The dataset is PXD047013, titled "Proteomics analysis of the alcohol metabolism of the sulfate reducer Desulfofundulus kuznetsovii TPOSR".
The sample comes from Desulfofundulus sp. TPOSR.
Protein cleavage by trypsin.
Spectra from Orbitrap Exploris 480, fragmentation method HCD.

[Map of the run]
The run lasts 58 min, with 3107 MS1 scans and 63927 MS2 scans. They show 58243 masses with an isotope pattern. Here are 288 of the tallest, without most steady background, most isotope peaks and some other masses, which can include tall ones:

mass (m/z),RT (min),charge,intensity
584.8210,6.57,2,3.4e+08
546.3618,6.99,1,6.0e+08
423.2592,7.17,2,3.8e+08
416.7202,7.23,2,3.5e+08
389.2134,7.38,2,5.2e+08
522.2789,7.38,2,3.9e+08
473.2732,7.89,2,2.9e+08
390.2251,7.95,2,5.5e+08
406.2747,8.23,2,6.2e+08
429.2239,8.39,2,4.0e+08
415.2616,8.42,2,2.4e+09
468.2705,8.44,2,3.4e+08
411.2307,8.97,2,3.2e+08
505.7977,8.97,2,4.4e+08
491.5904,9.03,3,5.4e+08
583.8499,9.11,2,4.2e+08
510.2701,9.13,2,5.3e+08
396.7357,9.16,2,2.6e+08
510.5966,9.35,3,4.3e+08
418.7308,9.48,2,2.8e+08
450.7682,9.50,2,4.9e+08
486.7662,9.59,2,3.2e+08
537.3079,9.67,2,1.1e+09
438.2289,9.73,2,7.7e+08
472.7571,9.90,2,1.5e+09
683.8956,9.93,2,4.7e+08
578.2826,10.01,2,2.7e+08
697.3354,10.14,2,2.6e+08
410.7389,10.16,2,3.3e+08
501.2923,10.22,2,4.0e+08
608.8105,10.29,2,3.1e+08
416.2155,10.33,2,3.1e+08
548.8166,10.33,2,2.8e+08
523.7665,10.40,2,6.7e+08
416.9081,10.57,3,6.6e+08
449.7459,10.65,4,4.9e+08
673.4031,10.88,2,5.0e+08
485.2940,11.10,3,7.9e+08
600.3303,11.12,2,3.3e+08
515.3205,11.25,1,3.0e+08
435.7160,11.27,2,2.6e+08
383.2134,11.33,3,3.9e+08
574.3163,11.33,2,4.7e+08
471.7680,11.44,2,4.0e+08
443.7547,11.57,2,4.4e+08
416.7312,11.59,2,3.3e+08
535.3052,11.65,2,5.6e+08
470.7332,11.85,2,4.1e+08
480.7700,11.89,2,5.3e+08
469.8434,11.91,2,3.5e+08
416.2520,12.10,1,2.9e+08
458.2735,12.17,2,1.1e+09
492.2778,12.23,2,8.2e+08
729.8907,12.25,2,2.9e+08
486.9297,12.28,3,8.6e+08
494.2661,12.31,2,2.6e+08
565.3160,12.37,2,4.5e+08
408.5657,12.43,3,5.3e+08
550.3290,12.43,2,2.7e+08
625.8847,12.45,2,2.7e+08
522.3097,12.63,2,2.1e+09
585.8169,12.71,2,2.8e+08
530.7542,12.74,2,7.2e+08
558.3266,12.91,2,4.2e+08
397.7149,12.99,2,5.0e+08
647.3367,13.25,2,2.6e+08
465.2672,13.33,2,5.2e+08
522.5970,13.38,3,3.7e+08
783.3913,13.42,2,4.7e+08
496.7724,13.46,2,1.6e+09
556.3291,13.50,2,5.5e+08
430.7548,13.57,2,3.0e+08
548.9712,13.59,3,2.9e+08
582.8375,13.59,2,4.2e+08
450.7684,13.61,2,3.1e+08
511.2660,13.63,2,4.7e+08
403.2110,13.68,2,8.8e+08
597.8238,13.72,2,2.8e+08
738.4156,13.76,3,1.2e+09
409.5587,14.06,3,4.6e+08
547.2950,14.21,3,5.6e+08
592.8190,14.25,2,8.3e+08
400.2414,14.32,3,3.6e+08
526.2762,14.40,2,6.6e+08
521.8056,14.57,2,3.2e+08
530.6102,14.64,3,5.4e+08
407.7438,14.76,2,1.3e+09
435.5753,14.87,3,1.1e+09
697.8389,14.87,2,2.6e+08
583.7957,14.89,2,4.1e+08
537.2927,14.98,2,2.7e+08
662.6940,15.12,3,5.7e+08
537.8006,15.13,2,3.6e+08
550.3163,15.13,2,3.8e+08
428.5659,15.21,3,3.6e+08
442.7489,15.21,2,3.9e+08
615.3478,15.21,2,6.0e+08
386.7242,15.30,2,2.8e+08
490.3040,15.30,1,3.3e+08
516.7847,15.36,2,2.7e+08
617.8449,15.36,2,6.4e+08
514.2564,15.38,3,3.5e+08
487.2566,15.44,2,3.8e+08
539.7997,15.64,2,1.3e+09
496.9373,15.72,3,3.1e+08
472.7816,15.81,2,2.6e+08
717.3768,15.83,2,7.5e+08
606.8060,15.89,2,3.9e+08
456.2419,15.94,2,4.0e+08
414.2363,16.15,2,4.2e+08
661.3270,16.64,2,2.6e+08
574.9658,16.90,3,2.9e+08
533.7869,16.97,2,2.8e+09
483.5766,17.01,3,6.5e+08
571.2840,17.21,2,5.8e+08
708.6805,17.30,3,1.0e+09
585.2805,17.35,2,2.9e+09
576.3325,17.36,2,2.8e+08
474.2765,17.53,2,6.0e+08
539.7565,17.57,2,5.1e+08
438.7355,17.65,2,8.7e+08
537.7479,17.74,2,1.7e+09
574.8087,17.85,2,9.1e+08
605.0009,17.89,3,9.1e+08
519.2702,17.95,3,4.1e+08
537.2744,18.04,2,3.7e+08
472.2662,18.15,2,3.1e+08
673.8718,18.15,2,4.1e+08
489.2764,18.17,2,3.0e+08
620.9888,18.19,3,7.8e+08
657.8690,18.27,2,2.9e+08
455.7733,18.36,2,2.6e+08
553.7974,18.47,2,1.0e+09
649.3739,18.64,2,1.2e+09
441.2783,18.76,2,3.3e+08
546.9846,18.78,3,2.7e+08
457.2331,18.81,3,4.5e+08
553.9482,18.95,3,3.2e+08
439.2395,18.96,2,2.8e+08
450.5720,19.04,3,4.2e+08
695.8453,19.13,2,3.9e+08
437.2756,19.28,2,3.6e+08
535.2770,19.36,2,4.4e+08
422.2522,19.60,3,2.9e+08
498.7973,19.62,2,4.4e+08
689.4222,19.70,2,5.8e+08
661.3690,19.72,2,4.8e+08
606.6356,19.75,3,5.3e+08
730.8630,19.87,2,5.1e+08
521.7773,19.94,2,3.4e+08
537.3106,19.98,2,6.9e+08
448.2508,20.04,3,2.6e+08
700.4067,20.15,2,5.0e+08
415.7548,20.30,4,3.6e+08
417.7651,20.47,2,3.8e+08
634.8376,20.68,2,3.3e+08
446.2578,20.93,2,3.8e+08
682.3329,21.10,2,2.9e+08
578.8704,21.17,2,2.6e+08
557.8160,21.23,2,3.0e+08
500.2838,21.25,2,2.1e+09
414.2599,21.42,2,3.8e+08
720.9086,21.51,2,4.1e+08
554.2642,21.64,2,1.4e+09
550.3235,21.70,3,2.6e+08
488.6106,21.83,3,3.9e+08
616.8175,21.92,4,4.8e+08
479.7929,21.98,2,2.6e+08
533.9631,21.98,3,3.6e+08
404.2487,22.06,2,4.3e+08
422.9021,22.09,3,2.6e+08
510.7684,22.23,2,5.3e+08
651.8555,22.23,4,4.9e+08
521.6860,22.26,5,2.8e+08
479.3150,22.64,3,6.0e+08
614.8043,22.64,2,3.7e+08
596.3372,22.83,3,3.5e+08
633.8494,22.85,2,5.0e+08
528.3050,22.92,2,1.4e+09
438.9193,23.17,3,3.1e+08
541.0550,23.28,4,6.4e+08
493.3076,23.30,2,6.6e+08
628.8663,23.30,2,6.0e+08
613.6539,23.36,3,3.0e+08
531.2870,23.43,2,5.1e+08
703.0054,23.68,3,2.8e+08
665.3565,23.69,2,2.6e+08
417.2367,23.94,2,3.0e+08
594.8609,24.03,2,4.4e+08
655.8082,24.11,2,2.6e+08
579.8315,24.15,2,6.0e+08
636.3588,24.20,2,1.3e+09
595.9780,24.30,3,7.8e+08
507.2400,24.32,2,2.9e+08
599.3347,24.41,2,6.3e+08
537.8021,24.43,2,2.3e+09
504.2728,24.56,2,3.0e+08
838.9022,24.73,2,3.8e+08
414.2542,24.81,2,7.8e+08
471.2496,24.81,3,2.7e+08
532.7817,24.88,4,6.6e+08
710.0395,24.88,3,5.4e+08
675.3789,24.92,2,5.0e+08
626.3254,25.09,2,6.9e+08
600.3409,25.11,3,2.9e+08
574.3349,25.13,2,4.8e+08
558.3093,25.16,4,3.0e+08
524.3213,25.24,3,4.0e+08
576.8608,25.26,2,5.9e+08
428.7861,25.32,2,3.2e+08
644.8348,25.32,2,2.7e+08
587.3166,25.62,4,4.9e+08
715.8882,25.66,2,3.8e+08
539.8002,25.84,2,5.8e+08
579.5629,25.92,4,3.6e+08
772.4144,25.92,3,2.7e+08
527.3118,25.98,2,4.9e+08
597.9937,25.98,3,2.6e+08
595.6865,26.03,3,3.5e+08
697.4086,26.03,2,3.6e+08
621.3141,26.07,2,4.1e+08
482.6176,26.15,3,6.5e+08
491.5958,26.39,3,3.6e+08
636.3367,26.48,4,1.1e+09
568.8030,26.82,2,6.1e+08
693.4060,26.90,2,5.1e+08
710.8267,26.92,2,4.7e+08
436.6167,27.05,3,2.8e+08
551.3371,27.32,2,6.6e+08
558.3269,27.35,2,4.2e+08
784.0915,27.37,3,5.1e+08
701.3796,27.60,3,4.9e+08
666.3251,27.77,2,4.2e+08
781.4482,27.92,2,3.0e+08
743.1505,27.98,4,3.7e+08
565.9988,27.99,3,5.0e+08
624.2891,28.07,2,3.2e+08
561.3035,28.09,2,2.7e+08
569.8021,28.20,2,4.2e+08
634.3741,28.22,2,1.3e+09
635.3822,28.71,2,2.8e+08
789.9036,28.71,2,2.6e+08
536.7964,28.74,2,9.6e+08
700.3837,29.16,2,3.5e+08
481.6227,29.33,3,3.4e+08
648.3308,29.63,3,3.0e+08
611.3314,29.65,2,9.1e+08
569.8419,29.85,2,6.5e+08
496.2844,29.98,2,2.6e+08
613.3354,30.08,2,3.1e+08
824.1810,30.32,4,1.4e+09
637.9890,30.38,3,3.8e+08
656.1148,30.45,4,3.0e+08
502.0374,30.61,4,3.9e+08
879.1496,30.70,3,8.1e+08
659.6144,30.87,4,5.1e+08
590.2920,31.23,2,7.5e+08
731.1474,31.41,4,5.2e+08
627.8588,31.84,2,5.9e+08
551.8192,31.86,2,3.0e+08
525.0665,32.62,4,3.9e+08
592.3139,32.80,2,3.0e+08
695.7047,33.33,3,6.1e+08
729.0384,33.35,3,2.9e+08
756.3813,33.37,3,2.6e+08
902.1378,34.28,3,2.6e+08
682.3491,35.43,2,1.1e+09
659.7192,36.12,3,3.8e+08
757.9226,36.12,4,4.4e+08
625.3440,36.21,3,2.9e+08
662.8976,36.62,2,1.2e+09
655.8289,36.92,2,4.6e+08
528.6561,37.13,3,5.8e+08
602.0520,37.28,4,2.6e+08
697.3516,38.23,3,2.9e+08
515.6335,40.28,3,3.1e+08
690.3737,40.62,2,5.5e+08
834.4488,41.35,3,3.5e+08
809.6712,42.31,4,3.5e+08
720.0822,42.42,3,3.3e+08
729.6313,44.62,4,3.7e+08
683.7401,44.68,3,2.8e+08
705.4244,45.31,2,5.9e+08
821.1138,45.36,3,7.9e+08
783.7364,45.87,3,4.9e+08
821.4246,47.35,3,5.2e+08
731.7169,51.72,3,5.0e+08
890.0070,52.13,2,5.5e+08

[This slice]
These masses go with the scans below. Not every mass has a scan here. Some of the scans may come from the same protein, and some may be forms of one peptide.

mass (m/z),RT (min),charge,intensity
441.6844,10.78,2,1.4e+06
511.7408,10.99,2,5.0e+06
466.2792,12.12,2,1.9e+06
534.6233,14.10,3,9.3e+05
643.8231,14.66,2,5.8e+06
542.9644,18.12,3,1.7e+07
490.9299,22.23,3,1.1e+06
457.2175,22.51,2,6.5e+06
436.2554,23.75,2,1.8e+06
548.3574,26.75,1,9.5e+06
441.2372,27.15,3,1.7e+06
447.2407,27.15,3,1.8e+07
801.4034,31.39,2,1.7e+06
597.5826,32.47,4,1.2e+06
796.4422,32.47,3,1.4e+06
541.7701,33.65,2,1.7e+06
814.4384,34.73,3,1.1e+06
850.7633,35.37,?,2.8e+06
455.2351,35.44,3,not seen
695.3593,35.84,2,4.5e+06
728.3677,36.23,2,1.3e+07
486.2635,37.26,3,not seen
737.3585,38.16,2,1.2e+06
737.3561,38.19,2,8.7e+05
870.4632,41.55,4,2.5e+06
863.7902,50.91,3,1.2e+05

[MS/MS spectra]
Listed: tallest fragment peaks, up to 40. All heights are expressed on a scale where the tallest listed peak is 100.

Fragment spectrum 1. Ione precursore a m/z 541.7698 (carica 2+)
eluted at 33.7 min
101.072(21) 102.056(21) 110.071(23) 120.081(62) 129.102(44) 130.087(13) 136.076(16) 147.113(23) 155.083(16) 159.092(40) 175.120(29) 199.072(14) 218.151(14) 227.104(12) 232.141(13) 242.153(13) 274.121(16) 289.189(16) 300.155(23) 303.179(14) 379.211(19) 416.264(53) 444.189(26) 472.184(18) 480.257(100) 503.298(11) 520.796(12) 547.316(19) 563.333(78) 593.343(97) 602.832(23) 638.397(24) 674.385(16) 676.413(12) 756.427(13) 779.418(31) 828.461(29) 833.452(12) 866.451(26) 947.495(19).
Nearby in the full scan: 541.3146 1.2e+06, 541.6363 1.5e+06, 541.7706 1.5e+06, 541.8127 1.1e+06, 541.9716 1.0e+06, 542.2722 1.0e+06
Fragment ions: [(102.056, "a(1)"), (120.081, "imm. F"), (159.092, "imm. W"), (175.120, "y(1)"), (199.072, "b(2)-H2O"), (232.141, "y(2)"), (274.121, "SW internal"), (379.211, "y(3)"), (472.184, "b(4)-H2O"), (480.257, "y(4)"), (593.343, "y(5)"), (779.418, "y(6)"), (866.451, "y(7)")]
Sequence: ESSWLTFGR
Certainty: almost certain
Other contenders: none found
Protein: Tetratricopeptide repeat-containing protein (SAMN02745219_00746, A0A1M6CSI7, Desulfofundulus thermosubterraneus)

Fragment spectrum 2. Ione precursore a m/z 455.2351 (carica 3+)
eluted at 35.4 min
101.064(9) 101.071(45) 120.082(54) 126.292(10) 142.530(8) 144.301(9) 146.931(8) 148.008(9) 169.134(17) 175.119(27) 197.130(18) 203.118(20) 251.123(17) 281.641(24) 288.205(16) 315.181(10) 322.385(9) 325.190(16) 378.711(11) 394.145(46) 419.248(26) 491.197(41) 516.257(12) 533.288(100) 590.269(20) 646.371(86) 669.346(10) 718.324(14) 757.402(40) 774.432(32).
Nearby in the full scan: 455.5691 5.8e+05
Fragment ions: no ion series assigned
Sequence: no confident match

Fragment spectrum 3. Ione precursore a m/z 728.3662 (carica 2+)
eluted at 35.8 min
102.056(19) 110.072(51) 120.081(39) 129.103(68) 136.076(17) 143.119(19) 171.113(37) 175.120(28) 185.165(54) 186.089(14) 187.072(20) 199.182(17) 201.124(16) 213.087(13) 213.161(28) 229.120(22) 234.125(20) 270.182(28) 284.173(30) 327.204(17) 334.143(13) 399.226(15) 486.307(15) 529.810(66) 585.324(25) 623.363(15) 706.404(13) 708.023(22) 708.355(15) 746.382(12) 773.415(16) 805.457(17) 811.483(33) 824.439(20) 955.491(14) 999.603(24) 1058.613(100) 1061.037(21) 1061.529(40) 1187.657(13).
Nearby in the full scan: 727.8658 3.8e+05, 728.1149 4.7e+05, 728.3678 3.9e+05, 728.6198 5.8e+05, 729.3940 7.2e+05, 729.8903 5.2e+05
Fragment ions: no ion series assigned
Sequence: not identified

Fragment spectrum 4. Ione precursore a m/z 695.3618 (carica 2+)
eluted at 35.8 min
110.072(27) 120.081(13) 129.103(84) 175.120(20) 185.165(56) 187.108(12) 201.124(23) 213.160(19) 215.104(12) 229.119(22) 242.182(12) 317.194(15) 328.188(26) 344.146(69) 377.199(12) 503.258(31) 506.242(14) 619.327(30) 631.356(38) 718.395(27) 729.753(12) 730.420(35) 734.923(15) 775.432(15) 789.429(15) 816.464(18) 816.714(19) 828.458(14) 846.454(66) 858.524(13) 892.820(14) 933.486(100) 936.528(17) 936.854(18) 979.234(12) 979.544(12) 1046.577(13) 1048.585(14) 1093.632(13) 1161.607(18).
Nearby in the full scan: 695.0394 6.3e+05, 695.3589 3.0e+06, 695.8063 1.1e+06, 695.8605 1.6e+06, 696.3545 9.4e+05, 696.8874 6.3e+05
Fragment ions: [(175.120, "y(1)"), (185.165, "VL-CO internal"), (201.124, "a(2)"), (213.160, "VL internal"), (229.119, "b(2)"), (344.146, "b(3)"), (377.199, "y(3)"), (506.242, "y(4)"), (619.327, "y(5)"), (718.395, "y(6)"), (789.429, "y(7)"), (846.454, "y(8)"), (933.486, "y(9)"), (1046.577, "y(10)"), (1161.607, "y(11)")]
Sequence: LDDLSGAVLEMAR
Certainty: almost certain
Other contenders: none found
Protein: Tetratricopeptide repeat-containing protein (SAMN02745219_00746, A0A1M6CSI7, Desulfofundulus thermosubterraneus)

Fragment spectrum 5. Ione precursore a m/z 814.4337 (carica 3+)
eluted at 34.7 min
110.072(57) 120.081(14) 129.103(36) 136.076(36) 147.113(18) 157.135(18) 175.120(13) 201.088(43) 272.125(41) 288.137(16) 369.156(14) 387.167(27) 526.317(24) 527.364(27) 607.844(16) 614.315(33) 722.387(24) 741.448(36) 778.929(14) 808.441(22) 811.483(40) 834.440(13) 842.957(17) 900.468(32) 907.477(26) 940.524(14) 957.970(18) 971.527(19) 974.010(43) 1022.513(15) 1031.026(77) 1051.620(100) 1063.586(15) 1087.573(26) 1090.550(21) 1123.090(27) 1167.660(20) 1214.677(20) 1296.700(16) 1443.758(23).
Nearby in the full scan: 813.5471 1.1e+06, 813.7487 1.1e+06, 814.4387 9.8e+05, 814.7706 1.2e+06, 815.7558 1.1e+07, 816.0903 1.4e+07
Fragment ions: [(110.072, "imm. H"), (129.103, "y(1)-H2O"), (136.076, "imm. Y"), (147.113, "y(1)"), (288.137, "a(2)"), (369.156, "b(3)-H2O"), (387.167, "b(3)"), (526.317, "y(10)²⁺"), (527.364, "y(5)"), (607.844, "y(11)²⁺"), (614.315, "b(10)²⁺"), (808.441, "precursor-H2O³⁺"), (907.477, "y(16)²⁺"), (957.970, "b(16)²⁺"), (971.527, "y(17)²⁺"), (1051.620, "y(10)"), (1063.586, "y(19)²⁺"), (1090.550, "b(9)"), (1214.677, "y(11)")]
Sequence: EWALKGLEYHYPEQGLPVALK
Certainty: highly likely
Other contenders: none found
Protein: Tetratricopeptide repeat-containing protein (SAMN02745219_00746, A0A1M6CSI7, Desulfofundulus thermosubterraneus)

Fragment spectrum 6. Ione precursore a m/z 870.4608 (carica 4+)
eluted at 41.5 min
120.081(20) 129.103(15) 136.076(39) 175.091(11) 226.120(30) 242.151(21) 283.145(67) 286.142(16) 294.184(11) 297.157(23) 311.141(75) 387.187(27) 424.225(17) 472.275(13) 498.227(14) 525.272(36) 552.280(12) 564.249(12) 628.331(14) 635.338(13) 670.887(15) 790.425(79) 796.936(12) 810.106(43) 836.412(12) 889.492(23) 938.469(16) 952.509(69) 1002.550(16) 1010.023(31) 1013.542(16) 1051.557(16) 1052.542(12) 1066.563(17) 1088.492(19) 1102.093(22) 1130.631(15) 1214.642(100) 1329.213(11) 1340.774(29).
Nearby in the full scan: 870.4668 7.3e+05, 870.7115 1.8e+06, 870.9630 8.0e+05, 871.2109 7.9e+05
Fragment ions: [(120.081, "imm. F"), (129.103, "y(1)-H2O"), (136.076, "imm. Y"), (226.120, "PQ internal"), (242.151, "LQ internal"), (283.145, "a(2)"), (286.142, "GLD internal"), (294.184, "y(2)"), (297.157, "PQA internal"), (311.141, "b(2)"), (387.187, "TGLD internal"), (424.225, "b(3)"), (525.272, "PQAID internal"), (552.280, "b(4)"), (635.338, "y(16)³⁺"), (670.887, "y(11)²⁺"), (790.425, "y(6)"), (796.936, "y(13)²⁺"), (810.106, "y(21)³⁺"), (889.492, "y(7)"), (938.469, "b(8)"), (952.509, "y(16)²⁺"), (1010.023, "y(17)²⁺"), (1051.557, "b(9)"), (1066.563, "y(18)²⁺"), (1102.093, "y(19)²⁺"), (1130.631, "y(9)"), (1214.642, "y(21)²⁺"), (1340.774, "y(11)")]
Sequence: YFLQTGLDIPQAIDPVDHDPIQIVPNREFK
Certainty: almost certain
Other contenders: none found
Protein: Sporulation-control protein (SAMN02745219_00241, A0A1M6ARB1, Desulfofundulus thermosubterraneus)

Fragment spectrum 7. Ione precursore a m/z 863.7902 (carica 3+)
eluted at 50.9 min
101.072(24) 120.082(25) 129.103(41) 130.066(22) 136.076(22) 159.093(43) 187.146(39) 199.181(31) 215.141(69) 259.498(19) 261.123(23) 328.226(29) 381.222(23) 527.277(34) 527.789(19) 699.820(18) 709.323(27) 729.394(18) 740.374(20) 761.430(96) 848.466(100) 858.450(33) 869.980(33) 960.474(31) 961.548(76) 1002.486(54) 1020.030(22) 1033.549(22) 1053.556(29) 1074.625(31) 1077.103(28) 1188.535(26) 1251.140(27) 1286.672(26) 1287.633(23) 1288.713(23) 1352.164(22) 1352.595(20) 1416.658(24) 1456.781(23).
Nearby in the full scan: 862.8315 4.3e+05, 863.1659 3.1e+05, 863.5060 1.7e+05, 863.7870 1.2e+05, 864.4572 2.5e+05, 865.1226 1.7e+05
Fragment ions: [(136.076, "imm. Y"), (159.093, "imm. W"), (381.222, "y(7)²⁺"), (699.820, "b(12)-H2O²⁺"), (761.430, "y(7)"), (848.466, "y(8)"), (961.548, "y(9)"), (1074.625, "y(10)"), (1188.535, "b(10)"), (1288.713, "y(12)"), (1416.658, "b(12)")]
Sequence: GSEEITRDNWIDVLLSPGVIYGR
Certainty: highly likely
Other contenders: none found
Protein: Tungstate/molybdate binding protein (SAMN02745219_03351, A0A1M6M7L8, Desulfofundulus thermosubterraneus)

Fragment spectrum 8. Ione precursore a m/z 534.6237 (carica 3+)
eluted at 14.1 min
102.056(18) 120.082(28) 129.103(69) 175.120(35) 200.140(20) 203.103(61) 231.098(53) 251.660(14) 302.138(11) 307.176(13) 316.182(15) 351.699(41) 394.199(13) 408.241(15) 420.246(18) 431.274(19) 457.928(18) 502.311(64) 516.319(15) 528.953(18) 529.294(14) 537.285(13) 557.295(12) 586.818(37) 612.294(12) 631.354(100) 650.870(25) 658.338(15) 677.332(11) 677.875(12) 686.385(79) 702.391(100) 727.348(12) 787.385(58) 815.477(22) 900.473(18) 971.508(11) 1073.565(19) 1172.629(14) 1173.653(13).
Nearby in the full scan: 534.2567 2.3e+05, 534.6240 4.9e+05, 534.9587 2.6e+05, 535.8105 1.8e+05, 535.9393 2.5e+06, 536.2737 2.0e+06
Fragment ions: no ion series assigned
Sequence: unassigned

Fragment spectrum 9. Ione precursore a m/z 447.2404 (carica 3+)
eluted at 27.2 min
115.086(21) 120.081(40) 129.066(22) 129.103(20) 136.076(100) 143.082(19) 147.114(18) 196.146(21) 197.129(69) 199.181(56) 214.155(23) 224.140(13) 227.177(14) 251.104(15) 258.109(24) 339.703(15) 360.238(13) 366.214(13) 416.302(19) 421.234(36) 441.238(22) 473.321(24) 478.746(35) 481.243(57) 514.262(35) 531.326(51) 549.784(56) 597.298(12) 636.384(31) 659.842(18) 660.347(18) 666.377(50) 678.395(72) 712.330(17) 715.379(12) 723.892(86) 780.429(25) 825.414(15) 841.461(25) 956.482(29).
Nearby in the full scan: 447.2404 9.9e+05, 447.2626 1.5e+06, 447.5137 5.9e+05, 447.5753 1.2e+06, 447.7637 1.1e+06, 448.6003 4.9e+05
Fragment ions: [(115.086, "AA-CO internal"), (120.081, "imm. F"), (129.103, "y(1)-H2O"), (136.076, "imm. Y"), (143.082, "AA internal"), (147.114, "y(1)"), (214.155, "a(2)"), (224.140, "b(2)-H2O"), (258.109, "AAD internal"), (339.703, "y(5)²⁺"), (366.214, "b(4)-H2O"), (416.302, "y(3)"), (421.234, "y(6)²⁺"), (441.238, "precursor-H2O³⁺"), (478.746, "y(7)²⁺"), (481.243, "b(5)-H2O"), (514.262, "y(8)²⁺"), (531.326, "y(4)"), (549.784, "y(9)²⁺"), (597.298, "b(10)²⁺"), (678.395, "y(5)"), (841.461, "y(6)"), (956.482, "y(7)")]
Sequence: QIAADYFDRLK
Certainty: almost certain
Other contenders: none found
Protein: Tetratricopeptide repeat-containing protein (SAMN02745219_00746, A0A1M6CSI7, Desulfofundulus thermosubterraneus)

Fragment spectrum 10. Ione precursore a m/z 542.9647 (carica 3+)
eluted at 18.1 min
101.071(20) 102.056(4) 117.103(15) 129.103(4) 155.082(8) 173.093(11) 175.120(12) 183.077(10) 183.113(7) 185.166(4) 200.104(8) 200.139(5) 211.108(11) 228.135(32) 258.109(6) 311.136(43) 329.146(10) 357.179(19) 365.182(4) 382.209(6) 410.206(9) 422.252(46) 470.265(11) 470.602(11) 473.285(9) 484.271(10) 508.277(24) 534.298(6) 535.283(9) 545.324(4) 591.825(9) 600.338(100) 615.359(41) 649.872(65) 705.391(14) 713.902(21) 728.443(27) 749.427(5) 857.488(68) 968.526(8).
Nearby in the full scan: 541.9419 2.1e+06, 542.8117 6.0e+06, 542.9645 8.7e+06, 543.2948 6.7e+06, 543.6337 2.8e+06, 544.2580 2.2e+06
Fragment ions: [(101.071, "imm. Q"), (102.056, "a(1)"), (173.093, "a(2)"), (175.120, "y(1)"), (183.077, "b(2)-H2O"), (200.104, "AQ internal"), (200.139, "QV-CO internal"), (228.135, "QV internal"), (311.136, "b(3)-H2O"), (329.146, "b(3)"), (357.179, "IAGD internal"), (410.206, "b(4)-H2O"), (422.252, "y(6)²⁺"), (508.277, "y(8)²⁺"), (535.283, "y(9)-NH3²⁺"), (591.825, "y(10)-NH3²⁺"), (600.338, "y(10)²⁺"), (649.872, "y(11)²⁺"), (705.391, "y(12)-NH3²⁺"), (713.902, "y(12)²⁺"), (749.427, "y(13)²⁺")]
Sequence: EAQVIAGDYHLVRR
Certainty: almost certain
Other contenders: none found
Protein: Quinate 5-dehydrogenase (SAMN02745219_02477, A0A1M6J0P5, Desulfofundulus thermosubterraneus)

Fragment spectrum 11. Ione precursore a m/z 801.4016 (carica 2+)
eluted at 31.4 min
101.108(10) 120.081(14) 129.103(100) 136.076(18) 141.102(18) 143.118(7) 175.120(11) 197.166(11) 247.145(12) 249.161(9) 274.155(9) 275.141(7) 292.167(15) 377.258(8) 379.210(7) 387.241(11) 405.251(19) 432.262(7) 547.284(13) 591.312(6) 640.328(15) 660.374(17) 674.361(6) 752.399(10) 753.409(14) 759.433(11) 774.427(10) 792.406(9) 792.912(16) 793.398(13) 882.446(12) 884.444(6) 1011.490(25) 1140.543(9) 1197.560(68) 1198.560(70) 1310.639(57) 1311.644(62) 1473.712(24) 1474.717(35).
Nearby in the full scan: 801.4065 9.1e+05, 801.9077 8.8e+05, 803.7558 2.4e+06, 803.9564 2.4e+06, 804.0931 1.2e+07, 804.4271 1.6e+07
Fragment ions: [(101.108, "a(1)"), (120.081, "imm. F"), (136.076, "imm. Y"), (175.120, "y(1)"), (274.155, "b(2)-H2O"), (275.141, "b(2)-NH3"), (292.167, "b(2)"), (377.258, "a(3)"), (379.210, "y(3)"), (387.241, "b(3)-H2O"), (405.251, "b(3)"), (591.312, "b(5)"), (640.328, "y(5)"), (753.409, "y(6)"), (792.406, "precursor-H2O²⁺"), (792.912, "precursor-H2O²⁺ isotope"), (882.446, "y(7)"), (1011.490, "y(8)"), (1140.543, "y(9)"), (1197.560, "y(10)"), (1198.560, "y(10) isotope"), (1310.639, "y(11)"), (1311.644, "y(11) isotope"), (1473.712, "y(12)"), (1474.717, "y(12) isotope")]
Sequence: KYIGEEEINFFGR
Certainty: almost certain
Other contenders: none found
Protein: DUF8196 domain-containing protein (SAMN02745219_01599, A0A1M6FYQ0, Desulfofundulus thermosubterraneus)

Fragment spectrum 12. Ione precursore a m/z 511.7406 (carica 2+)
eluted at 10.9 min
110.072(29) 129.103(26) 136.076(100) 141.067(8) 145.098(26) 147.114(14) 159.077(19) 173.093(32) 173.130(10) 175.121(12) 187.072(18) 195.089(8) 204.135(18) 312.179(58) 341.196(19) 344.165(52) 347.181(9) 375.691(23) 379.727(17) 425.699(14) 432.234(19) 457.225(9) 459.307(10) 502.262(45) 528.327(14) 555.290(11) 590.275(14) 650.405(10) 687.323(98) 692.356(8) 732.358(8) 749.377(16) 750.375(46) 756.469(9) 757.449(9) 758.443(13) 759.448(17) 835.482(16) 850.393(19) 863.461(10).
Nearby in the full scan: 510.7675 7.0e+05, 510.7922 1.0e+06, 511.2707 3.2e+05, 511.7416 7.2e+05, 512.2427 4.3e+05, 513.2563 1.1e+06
Fragment ions: [(110.072, "imm. H"), (136.076, "imm. Y"), (145.098, "a(2)"), (173.093, "b(2)"), (175.121, "y(1)"), (312.179, "y(2)"), (344.165, "y(5)²⁺"), (425.699, "y(6)²⁺"), (590.275, "y(4)"), (687.323, "y(5)"), (850.393, "y(6)")]
Sequence: TAYPYDHR
Certainty: almost certain
Other contenders: none found
Protein: Tetratricopeptide repeat-containing protein (SAMN02745219_00746, A0A1M6CSI7, Desulfofundulus thermosubterraneus)

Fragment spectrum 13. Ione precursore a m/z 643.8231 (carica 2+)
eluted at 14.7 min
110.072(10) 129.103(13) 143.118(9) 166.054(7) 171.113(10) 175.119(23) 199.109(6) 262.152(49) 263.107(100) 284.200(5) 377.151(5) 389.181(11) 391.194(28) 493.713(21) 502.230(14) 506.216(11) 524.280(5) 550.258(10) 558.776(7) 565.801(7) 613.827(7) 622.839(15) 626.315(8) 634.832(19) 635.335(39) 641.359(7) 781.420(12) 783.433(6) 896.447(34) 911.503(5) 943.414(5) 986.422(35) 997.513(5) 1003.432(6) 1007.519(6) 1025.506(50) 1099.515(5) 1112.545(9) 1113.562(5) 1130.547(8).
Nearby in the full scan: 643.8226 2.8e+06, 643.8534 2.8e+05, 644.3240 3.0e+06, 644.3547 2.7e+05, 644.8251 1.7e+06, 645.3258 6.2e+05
Fragment ions: [(143.118, "a(2)"), (171.113, "b(2)"), (175.119, "y(1)"), (262.152, "y(2)"), (284.200, "b(3)"), (389.181, "y(6)²⁺"), (391.194, "y(3)"), (493.713, "y(8)-NH3²⁺"), (502.230, "y(8)²⁺"), (506.216, "y(4)"), (550.258, "y(9)-NH3²⁺"), (558.776, "y(9)²⁺"), (781.420, "b(7)"), (896.447, "b(8)"), (986.422, "y(8)-NH3"), (1003.432, "y(8)"), (1025.506, "b(9)"), (1099.515, "y(9)-NH3")]
Sequence: GILPERDDESR
Certainty: almost certain
Other contenders: none found
Protein: Tetratricopeptide repeat-containing protein (SAMN02745219_00746, A0A1M6CSI7, Desulfofundulus thermosubterraneus)

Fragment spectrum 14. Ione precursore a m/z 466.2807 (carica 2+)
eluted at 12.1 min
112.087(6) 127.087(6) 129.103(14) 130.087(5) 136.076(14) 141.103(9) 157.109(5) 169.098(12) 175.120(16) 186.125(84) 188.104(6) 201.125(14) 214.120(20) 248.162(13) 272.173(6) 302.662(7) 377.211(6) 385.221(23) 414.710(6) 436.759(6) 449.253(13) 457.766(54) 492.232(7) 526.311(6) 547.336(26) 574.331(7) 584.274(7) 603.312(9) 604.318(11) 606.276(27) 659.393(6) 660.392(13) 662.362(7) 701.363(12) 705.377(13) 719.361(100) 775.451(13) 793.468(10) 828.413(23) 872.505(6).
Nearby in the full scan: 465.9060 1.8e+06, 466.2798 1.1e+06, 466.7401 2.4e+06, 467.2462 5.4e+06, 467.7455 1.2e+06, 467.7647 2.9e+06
Fragment ions: [(112.087, "imm. R-NH3"), (157.109, "y(1)-H2O"), (175.120, "y(1)"), (272.173, "y(2)"), (385.221, "b(3)"), (457.766, "precursor-NH3²⁺"), (547.336, "y(4)"), (660.392, "b(5)"), (662.362, "y(5)"), (775.451, "y(6)")]
Sequence: RLDFKPR
Certainty: almost certain
Other contenders: none found
Protein: Quinate 5-dehydrogenase (SAMN02745219_02477, A0A1M6J0P5, Desulfofundulus thermosubterraneus)

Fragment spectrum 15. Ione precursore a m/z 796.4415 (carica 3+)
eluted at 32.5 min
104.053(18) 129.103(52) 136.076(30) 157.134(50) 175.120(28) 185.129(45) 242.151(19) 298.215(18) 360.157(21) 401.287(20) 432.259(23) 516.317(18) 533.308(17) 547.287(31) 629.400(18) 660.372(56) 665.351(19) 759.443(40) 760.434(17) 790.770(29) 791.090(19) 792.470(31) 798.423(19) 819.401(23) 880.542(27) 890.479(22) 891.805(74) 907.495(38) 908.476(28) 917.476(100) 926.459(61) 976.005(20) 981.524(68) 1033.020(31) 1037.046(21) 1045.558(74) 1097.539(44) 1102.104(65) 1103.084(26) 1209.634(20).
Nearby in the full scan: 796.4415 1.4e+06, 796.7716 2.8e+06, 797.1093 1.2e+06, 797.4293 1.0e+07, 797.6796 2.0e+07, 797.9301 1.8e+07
Fragment ions: [(136.076, "imm. Y"), (157.134, "a(2)"), (175.120, "y(1)"), (185.129, "b(2)"), (242.151, "LQ internal"), (298.215, "b(3)"), (401.287, "y(3)"), (516.317, "y(4)"), (533.308, "b(9)²⁺"), (629.400, "y(5)"), (790.770, "precursor-NH3³⁺"), (792.470, "y(6)"), (798.423, "b(14)²⁺"), (907.495, "y(7)"), (908.476, "y(15)-H2O²⁺"), (917.476, "y(15)²⁺"), (981.524, "y(16)²⁺"), (1037.046, "y(17)-NH3²⁺"), (1045.558, "y(17)²⁺"), (1102.104, "y(18)²⁺")]
Sequence: ALLQKPREEISSQDYLDLLR
Certainty: almost certain
Other contenders: none found
Protein: Quinate 5-dehydrogenase (SAMN02745219_02477, A0A1M6J0P5, Desulfofundulus thermosubterraneus)

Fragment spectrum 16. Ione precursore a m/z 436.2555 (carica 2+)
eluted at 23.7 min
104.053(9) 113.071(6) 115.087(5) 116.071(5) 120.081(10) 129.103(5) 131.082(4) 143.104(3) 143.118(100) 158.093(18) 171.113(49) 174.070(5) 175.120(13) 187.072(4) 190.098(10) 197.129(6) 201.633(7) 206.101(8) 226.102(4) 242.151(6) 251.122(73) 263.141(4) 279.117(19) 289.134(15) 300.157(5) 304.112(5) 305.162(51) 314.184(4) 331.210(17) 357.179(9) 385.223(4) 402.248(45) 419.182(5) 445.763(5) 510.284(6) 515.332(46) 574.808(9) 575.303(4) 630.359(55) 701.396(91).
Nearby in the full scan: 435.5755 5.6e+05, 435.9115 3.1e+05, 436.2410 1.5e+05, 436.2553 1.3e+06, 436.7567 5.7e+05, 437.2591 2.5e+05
Fragment ions: [(143.118, "a(2)"), (158.093, "y(1)-NH3"), (171.113, "b(2)"), (175.120, "y(1)"), (187.072, "AD internal"), (242.151, "b(3)"), (300.157, "LAD internal"), (314.184, "y(3)-NH3"), (331.210, "y(3)"), (357.179, "b(4)"), (385.223, "y(4)-NH3"), (402.248, "y(4)"), (515.332, "y(5)"), (630.359, "y(6)"), (701.396, "y(7)")]
Sequence: GLADIAGVR
Certainty: almost certain
Other contenders: none found
Protein: Tetratricopeptide repeat-containing protein (SAMN02745219_00746, A0A1M6CSI7, Desulfofundulus thermosubterraneus)

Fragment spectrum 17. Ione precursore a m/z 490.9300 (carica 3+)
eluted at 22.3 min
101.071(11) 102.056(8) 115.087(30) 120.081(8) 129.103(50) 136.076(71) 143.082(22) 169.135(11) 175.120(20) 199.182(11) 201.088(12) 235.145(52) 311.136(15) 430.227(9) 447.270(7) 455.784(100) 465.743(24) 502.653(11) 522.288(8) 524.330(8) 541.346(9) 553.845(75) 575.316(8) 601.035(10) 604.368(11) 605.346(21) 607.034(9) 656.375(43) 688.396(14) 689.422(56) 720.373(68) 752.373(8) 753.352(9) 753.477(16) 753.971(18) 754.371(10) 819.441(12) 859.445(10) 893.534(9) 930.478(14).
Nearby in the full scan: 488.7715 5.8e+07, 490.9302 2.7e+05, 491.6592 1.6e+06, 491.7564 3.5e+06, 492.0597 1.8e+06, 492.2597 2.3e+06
Relative to scan 10, this peptide measures about 156.10 Da lighter. The peaks in common include that scan's y(1). Moved by the same mass, divided by the ion's charge: that scan's y(8)²⁺ to 430.227 (y(7)²⁺ here), y(10)²⁺ to 522.288 (y(9)²⁺ here).
Fragment ions: [(101.071, "imm. Q"), (102.056, "a(1)"), (136.076, "imm. Y"), (175.120, "y(1)"), (201.088, "b(2)"), (311.136, "b(3)-H2O"), (430.227, "y(7)²⁺"), (465.743, "y(8)²⁺"), (522.288, "y(9)²⁺"), (524.330, "y(4)"), (859.445, "y(7)"), (930.478, "y(8)")]
Sequence: EAQVIAGDYHLVR
Certainty: almost certain
Other contenders: none found
Protein: Quinate 5-dehydrogenase (SAMN02745219_02477, A0A1M6J0P5, Desulfofundulus thermosubterraneus)

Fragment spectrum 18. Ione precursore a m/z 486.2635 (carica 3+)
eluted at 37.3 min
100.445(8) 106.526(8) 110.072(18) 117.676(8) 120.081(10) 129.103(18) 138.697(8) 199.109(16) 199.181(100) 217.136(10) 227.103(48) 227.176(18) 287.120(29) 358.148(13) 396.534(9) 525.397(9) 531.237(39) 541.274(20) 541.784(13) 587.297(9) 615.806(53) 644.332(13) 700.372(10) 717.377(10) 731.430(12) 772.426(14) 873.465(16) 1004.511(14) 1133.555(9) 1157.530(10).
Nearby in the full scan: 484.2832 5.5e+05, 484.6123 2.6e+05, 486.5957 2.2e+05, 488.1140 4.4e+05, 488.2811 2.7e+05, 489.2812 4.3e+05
Fragment ions: [(110.072, "imm. H"), (120.081, "imm. F"), (199.109, "PE-CO internal"), (199.181, "a(2)"), (227.103, "PE internal"), (227.176, "b(2)"), (287.120, "y(2)"), (358.148, "PEM internal"), (531.237, "y(4)"), (615.806, "y(10)²⁺"), (644.332, "y(5)"), (700.372, "PEMTKL internal"), (772.426, "y(6)"), (873.465, "y(7)"), (1004.511, "y(8)"), (1133.555, "y(9)")]
Sequence: LLPEMTKLPFHM
Certainty: almost certain
Other contenders: none found
Protein: Quinate 5-dehydrogenase (SAMN02745219_02477, A0A1M6J0P5, Desulfofundulus thermosubterraneus)

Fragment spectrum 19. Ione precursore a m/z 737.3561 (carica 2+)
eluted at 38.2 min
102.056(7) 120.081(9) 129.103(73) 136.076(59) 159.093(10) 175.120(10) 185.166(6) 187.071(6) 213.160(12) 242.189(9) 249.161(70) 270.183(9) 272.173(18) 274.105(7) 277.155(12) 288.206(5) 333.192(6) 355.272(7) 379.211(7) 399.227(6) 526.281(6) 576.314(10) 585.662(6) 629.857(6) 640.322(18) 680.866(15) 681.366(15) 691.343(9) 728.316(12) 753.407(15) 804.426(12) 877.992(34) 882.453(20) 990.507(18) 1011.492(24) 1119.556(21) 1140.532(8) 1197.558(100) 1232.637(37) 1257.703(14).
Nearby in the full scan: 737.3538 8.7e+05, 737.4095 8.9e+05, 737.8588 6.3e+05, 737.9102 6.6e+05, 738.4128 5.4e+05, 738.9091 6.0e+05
Relative to scan 11, the neutral mass is about 128.09 Da lighter. The peaks in common include that scan's y(1), y(3), y(5), y(6), y(7), y(8), y(9) and y(10). Moved by the same mass: scan 11's b(3) to 277.155 (b(2) here).
Fragment ions: [(102.056, "imm. E"), (120.081, "imm. F"), (136.076, "imm. Y"), (175.120, "y(1)"), (187.071, "GE internal"), (249.161, "a(2)"), (277.155, "b(2)"), (379.211, "y(3)"), (526.281, "y(4)"), (640.322, "y(5)"), (753.407, "y(6)"), (882.453, "y(7)"), (1011.492, "y(8)"), (1140.532, "y(9)"), (1197.558, "y(10)")]
Sequence: YIGEEEINFFGR
Certainty: almost certain
Other contenders: none found
Protein: DUF8196 domain-containing protein (SAMN02745219_01599, A0A1M6FYQ0, Desulfofundulus thermosubterraneus)

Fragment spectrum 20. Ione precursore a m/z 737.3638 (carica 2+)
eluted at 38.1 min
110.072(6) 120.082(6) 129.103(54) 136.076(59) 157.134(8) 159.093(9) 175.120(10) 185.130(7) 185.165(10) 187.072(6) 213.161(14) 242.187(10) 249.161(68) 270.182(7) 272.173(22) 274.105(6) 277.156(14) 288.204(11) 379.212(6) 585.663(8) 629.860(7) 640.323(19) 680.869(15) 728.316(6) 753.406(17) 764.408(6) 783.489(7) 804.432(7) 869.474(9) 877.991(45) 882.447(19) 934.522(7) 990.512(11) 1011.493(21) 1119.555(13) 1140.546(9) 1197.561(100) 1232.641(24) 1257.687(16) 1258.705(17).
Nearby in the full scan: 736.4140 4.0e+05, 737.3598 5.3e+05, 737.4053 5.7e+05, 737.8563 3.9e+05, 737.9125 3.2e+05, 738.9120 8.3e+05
The same precursor as scan 19 and at about the same time. The peaks in common include scan 19's y(1), y(3), y(5), y(6), y(7), y(8), y(9) and y(10).
Fragment ions: [(120.082, "imm. F"), (136.076, "imm. Y"), (175.120, "y(1)"), (187.072, "GE internal"), (249.161, "a(2)"), (277.156, "b(2)"), (379.212, "y(3)"), (640.323, "y(5)"), (753.406, "y(6)"), (882.447, "y(7)"), (1011.493, "y(8)"), (1140.546, "y(9)"), (1197.561, "y(10)")]
Sequence: YIGEEEINFFGR
Certainty: highly likely
Other contenders: none found
Protein: DUF8196 domain-containing protein (SAMN02745219_01599, A0A1M6FYQ0, Desulfofundulus thermosubterraneus)

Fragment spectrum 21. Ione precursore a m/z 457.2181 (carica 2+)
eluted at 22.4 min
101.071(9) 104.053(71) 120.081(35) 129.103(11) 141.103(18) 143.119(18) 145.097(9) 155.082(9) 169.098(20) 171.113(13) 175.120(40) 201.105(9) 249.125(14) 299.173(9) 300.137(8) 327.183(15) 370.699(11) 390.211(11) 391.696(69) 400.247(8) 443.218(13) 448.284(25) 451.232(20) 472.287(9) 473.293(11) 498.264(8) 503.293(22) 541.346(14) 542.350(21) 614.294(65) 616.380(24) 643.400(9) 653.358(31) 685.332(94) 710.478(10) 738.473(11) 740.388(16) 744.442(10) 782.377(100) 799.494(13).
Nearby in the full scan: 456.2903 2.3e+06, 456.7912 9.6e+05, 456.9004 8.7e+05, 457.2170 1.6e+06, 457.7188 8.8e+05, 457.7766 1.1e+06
Fragment ions: [(104.053, "imm. M"), (120.081, "imm. F"), (141.103, "PA-CO internal"), (169.098, "PA internal"), (175.120, "y(1)"), (201.105, "a(2)"), (300.137, "b(3)"), (391.696, "y(6)²⁺"), (451.232, "y(3)"), (614.294, "y(4)"), (685.332, "y(5)"), (782.377, "y(6)")]
Sequence: MPAYFER
Certainty: almost certain
Other contenders: none found
Protein: Tetratricopeptide repeat-containing protein (SAMN02745219_00746, A0A1M6CSI7, Desulfofundulus thermosubterraneus)

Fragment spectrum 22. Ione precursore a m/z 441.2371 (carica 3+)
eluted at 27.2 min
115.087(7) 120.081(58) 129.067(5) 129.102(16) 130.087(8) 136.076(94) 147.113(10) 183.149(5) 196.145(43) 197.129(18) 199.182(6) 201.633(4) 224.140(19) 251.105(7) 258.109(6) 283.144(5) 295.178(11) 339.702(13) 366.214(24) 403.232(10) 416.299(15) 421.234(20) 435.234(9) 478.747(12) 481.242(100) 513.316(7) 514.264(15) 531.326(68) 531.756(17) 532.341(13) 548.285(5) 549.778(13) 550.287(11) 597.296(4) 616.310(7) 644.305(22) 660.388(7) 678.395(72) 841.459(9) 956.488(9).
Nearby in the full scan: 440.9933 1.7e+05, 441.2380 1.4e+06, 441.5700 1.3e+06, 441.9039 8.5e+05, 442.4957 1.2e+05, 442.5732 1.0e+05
Fragment ions: no ion series assigned
Sequence: no confident match

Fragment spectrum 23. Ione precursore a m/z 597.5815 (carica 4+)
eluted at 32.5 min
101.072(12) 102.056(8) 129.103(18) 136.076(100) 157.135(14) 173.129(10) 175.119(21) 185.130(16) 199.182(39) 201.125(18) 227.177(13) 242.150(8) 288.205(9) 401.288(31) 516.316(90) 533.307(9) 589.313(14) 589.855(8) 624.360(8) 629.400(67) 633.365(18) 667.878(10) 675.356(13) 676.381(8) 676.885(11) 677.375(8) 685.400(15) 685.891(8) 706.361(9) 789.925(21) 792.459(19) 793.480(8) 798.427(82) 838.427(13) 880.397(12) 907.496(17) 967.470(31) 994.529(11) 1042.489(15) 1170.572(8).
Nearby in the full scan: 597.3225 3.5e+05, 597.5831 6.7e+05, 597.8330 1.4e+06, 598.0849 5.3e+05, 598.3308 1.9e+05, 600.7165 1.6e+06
Same neutral mass as scan 15, at another charge and at about the same time. Recurring here: scan 15's b(9)²⁺, b(14)²⁺, y(1), y(3), y(4), y(5), y(6) and y(7).
Fragment ions: [(101.072, "imm. Q"), (102.056, "imm. E"), (136.076, "imm. Y"), (157.135, "a(2)"), (173.129, "IS-CO internal"), (175.119, "y(1)"), (185.130, "b(2)"), (199.182, "LL-CO internal"), (201.125, "IS internal"), (227.177, "LL internal"), (242.150, "LQ internal"), (288.205, "y(2)"), (401.288, "y(3)"), (516.316, "y(4)"), (533.307, "b(9)²⁺"), (589.855, "b(10)²⁺"), (624.360, "b(11)-H2O²⁺"), (629.400, "y(5)"), (633.365, "b(11)²⁺"), (667.878, "b(12)-H2O²⁺"), (676.885, "b(12)²⁺"), (789.925, "b(14)-NH3²⁺"), (792.459, "y(6)"), (798.427, "b(14)²⁺"), (907.496, "y(7)")]
Sequence: ALLQKPREEISSQDYLDLLR
Certainty: almost certain
Other contenders: none found
Protein: Quinate 5-dehydrogenase (SAMN02745219_02477, A0A1M6J0P5, Desulfofundulus thermosubterraneus)

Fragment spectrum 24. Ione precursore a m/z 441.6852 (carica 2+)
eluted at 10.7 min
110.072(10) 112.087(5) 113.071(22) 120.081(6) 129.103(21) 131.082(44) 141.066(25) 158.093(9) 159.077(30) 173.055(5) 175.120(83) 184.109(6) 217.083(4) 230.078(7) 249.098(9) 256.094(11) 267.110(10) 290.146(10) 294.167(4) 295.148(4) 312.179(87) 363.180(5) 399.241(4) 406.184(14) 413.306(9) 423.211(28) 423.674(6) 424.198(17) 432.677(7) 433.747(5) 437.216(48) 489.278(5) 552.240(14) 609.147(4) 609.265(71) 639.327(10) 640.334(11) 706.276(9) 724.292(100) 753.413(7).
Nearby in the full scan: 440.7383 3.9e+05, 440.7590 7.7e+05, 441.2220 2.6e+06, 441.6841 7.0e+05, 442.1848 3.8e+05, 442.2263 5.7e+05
Fragment ions: [(112.087, "imm. R-NH3"), (120.081, "imm. F"), (131.082, "a(2)"), (141.066, "b(2)-H2O"), (158.093, "y(1)-NH3"), (159.077, "b(2)"), (173.055, "DG internal"), (175.120, "y(1)"), (217.083, "TD internal"), (256.094, "b(3)-H2O"), (290.146, "y(2)"), (432.677, "precursor-H2O²⁺"), (437.216, "y(3)"), (552.240, "y(4)"), (609.265, "y(5)"), (706.276, "y(6)-H2O"), (724.292, "y(6)")]
Sequence: GTDGDFDR
Certainty: almost certain
Other contenders: none found
Protein: Quinate 5-dehydrogenase (SAMN02745219_02477, A0A1M6J0P5, Desulfofundulus thermosubterraneus)

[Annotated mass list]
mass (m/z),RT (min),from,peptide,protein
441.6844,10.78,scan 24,GTDGDFDR,Quinate 5-dehydrogenase (A0A1M6J0P5)
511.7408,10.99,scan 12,TAYPYDHR,Tetratricopeptide repeat-containing protein (A0A1M6CSI7)
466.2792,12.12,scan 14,RLDFKPR,Quinate 5-dehydrogenase (A0A1M6J0P5)
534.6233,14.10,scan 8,no label,-
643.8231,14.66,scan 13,GILPERDDESR,Tetratricopeptide repeat-containing protein (A0A1M6CSI7)
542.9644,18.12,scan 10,EAQVIAGDYHLVRR,Quinate 5-dehydrogenase (A0A1M6J0P5)
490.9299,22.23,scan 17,EAQVIAGDYHLVR,Quinate 5-dehydrogenase (A0A1M6J0P5)
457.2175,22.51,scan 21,MPAYFER,Tetratricopeptide repeat-containing protein (A0A1M6CSI7)
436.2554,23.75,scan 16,GLADIAGVR,Tetratricopeptide repeat-containing protein (A0A1M6CSI7)
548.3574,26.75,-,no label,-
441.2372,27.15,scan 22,no label,-
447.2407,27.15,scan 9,QIAADYFDRLK,Tetratricopeptide repeat-containing protein (A0A1M6CSI7)
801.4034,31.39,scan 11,KYIGEEEINFFGR,DUF8196 domain-containing protein (A0A1M6FYQ0)
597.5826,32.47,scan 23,ALLQKPREEISSQDYLDLLR,Quinate 5-dehydrogenase (A0A1M6J0P5)
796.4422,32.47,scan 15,ALLQKPREEISSQDYLDLLR,Quinate 5-dehydrogenase (A0A1M6J0P5)
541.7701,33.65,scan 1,ESSWLTFGR,Tetratricopeptide repeat-containing protein (A0A1M6CSI7)
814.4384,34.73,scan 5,EWALKGLEYHYPEQGLPVALK,Tetratricopeptide repeat-containing protein (A0A1M6CSI7)
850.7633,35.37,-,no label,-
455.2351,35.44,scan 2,no label,-
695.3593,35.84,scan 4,LDDLSGAVLEMAR,Tetratricopeptide repeat-containing protein (A0A1M6CSI7)
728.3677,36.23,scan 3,no label,-
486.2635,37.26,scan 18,LLPEMTKLPFHM,Quinate 5-dehydrogenase (A0A1M6J0P5)
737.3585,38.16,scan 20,YIGEEEINFFGR,DUF8196 domain-containing protein (A0A1M6FYQ0)
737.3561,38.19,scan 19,YIGEEEINFFGR,DUF8196 domain-containing protein (A0A1M6FYQ0)
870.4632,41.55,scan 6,YFLQTGLDIPQAIDPVDHDPIQIVPNREFK,Sporulation-control protein (A0A1M6ARB1)
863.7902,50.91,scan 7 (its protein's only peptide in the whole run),GSEEITRDNWIDVLLSPGVIYGR,Tungstate/molybdate binding protein (A0A1M6M7L8) (rests on one peptide)

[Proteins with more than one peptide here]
- Scans 1, 4, 5, 9, 12, 13, 16 and 21: 8 peptides of Tetratricopeptide repeat-containing protein (SAMN02745219_00746, A0A1M6CSI7, Desulfofundulus thermosubterraneus). These scans cover residues 24-44, 168-195, 250-262, 569-579, 658-666 and 680-686 of its 812 residues.
- Scans 10, 14, 15, 17, 18, 23 and 24: 6 peptides of Quinate 5-dehydrogenase (SAMN02745219_02477, A0A1M6J0P5, Desulfofundulus thermosubterraneus). These scans cover residues 33-40, 169-180, 205-218 and 272-298 of its 303 residues.
- Scans 11, 19 and 20: 2 peptides of DUF8196 domain-containing protein (SAMN02745219_01599, A0A1M6FYQ0, Desulfofundulus thermosubterraneus). These scans cover residues 160-172 of its 247 residues.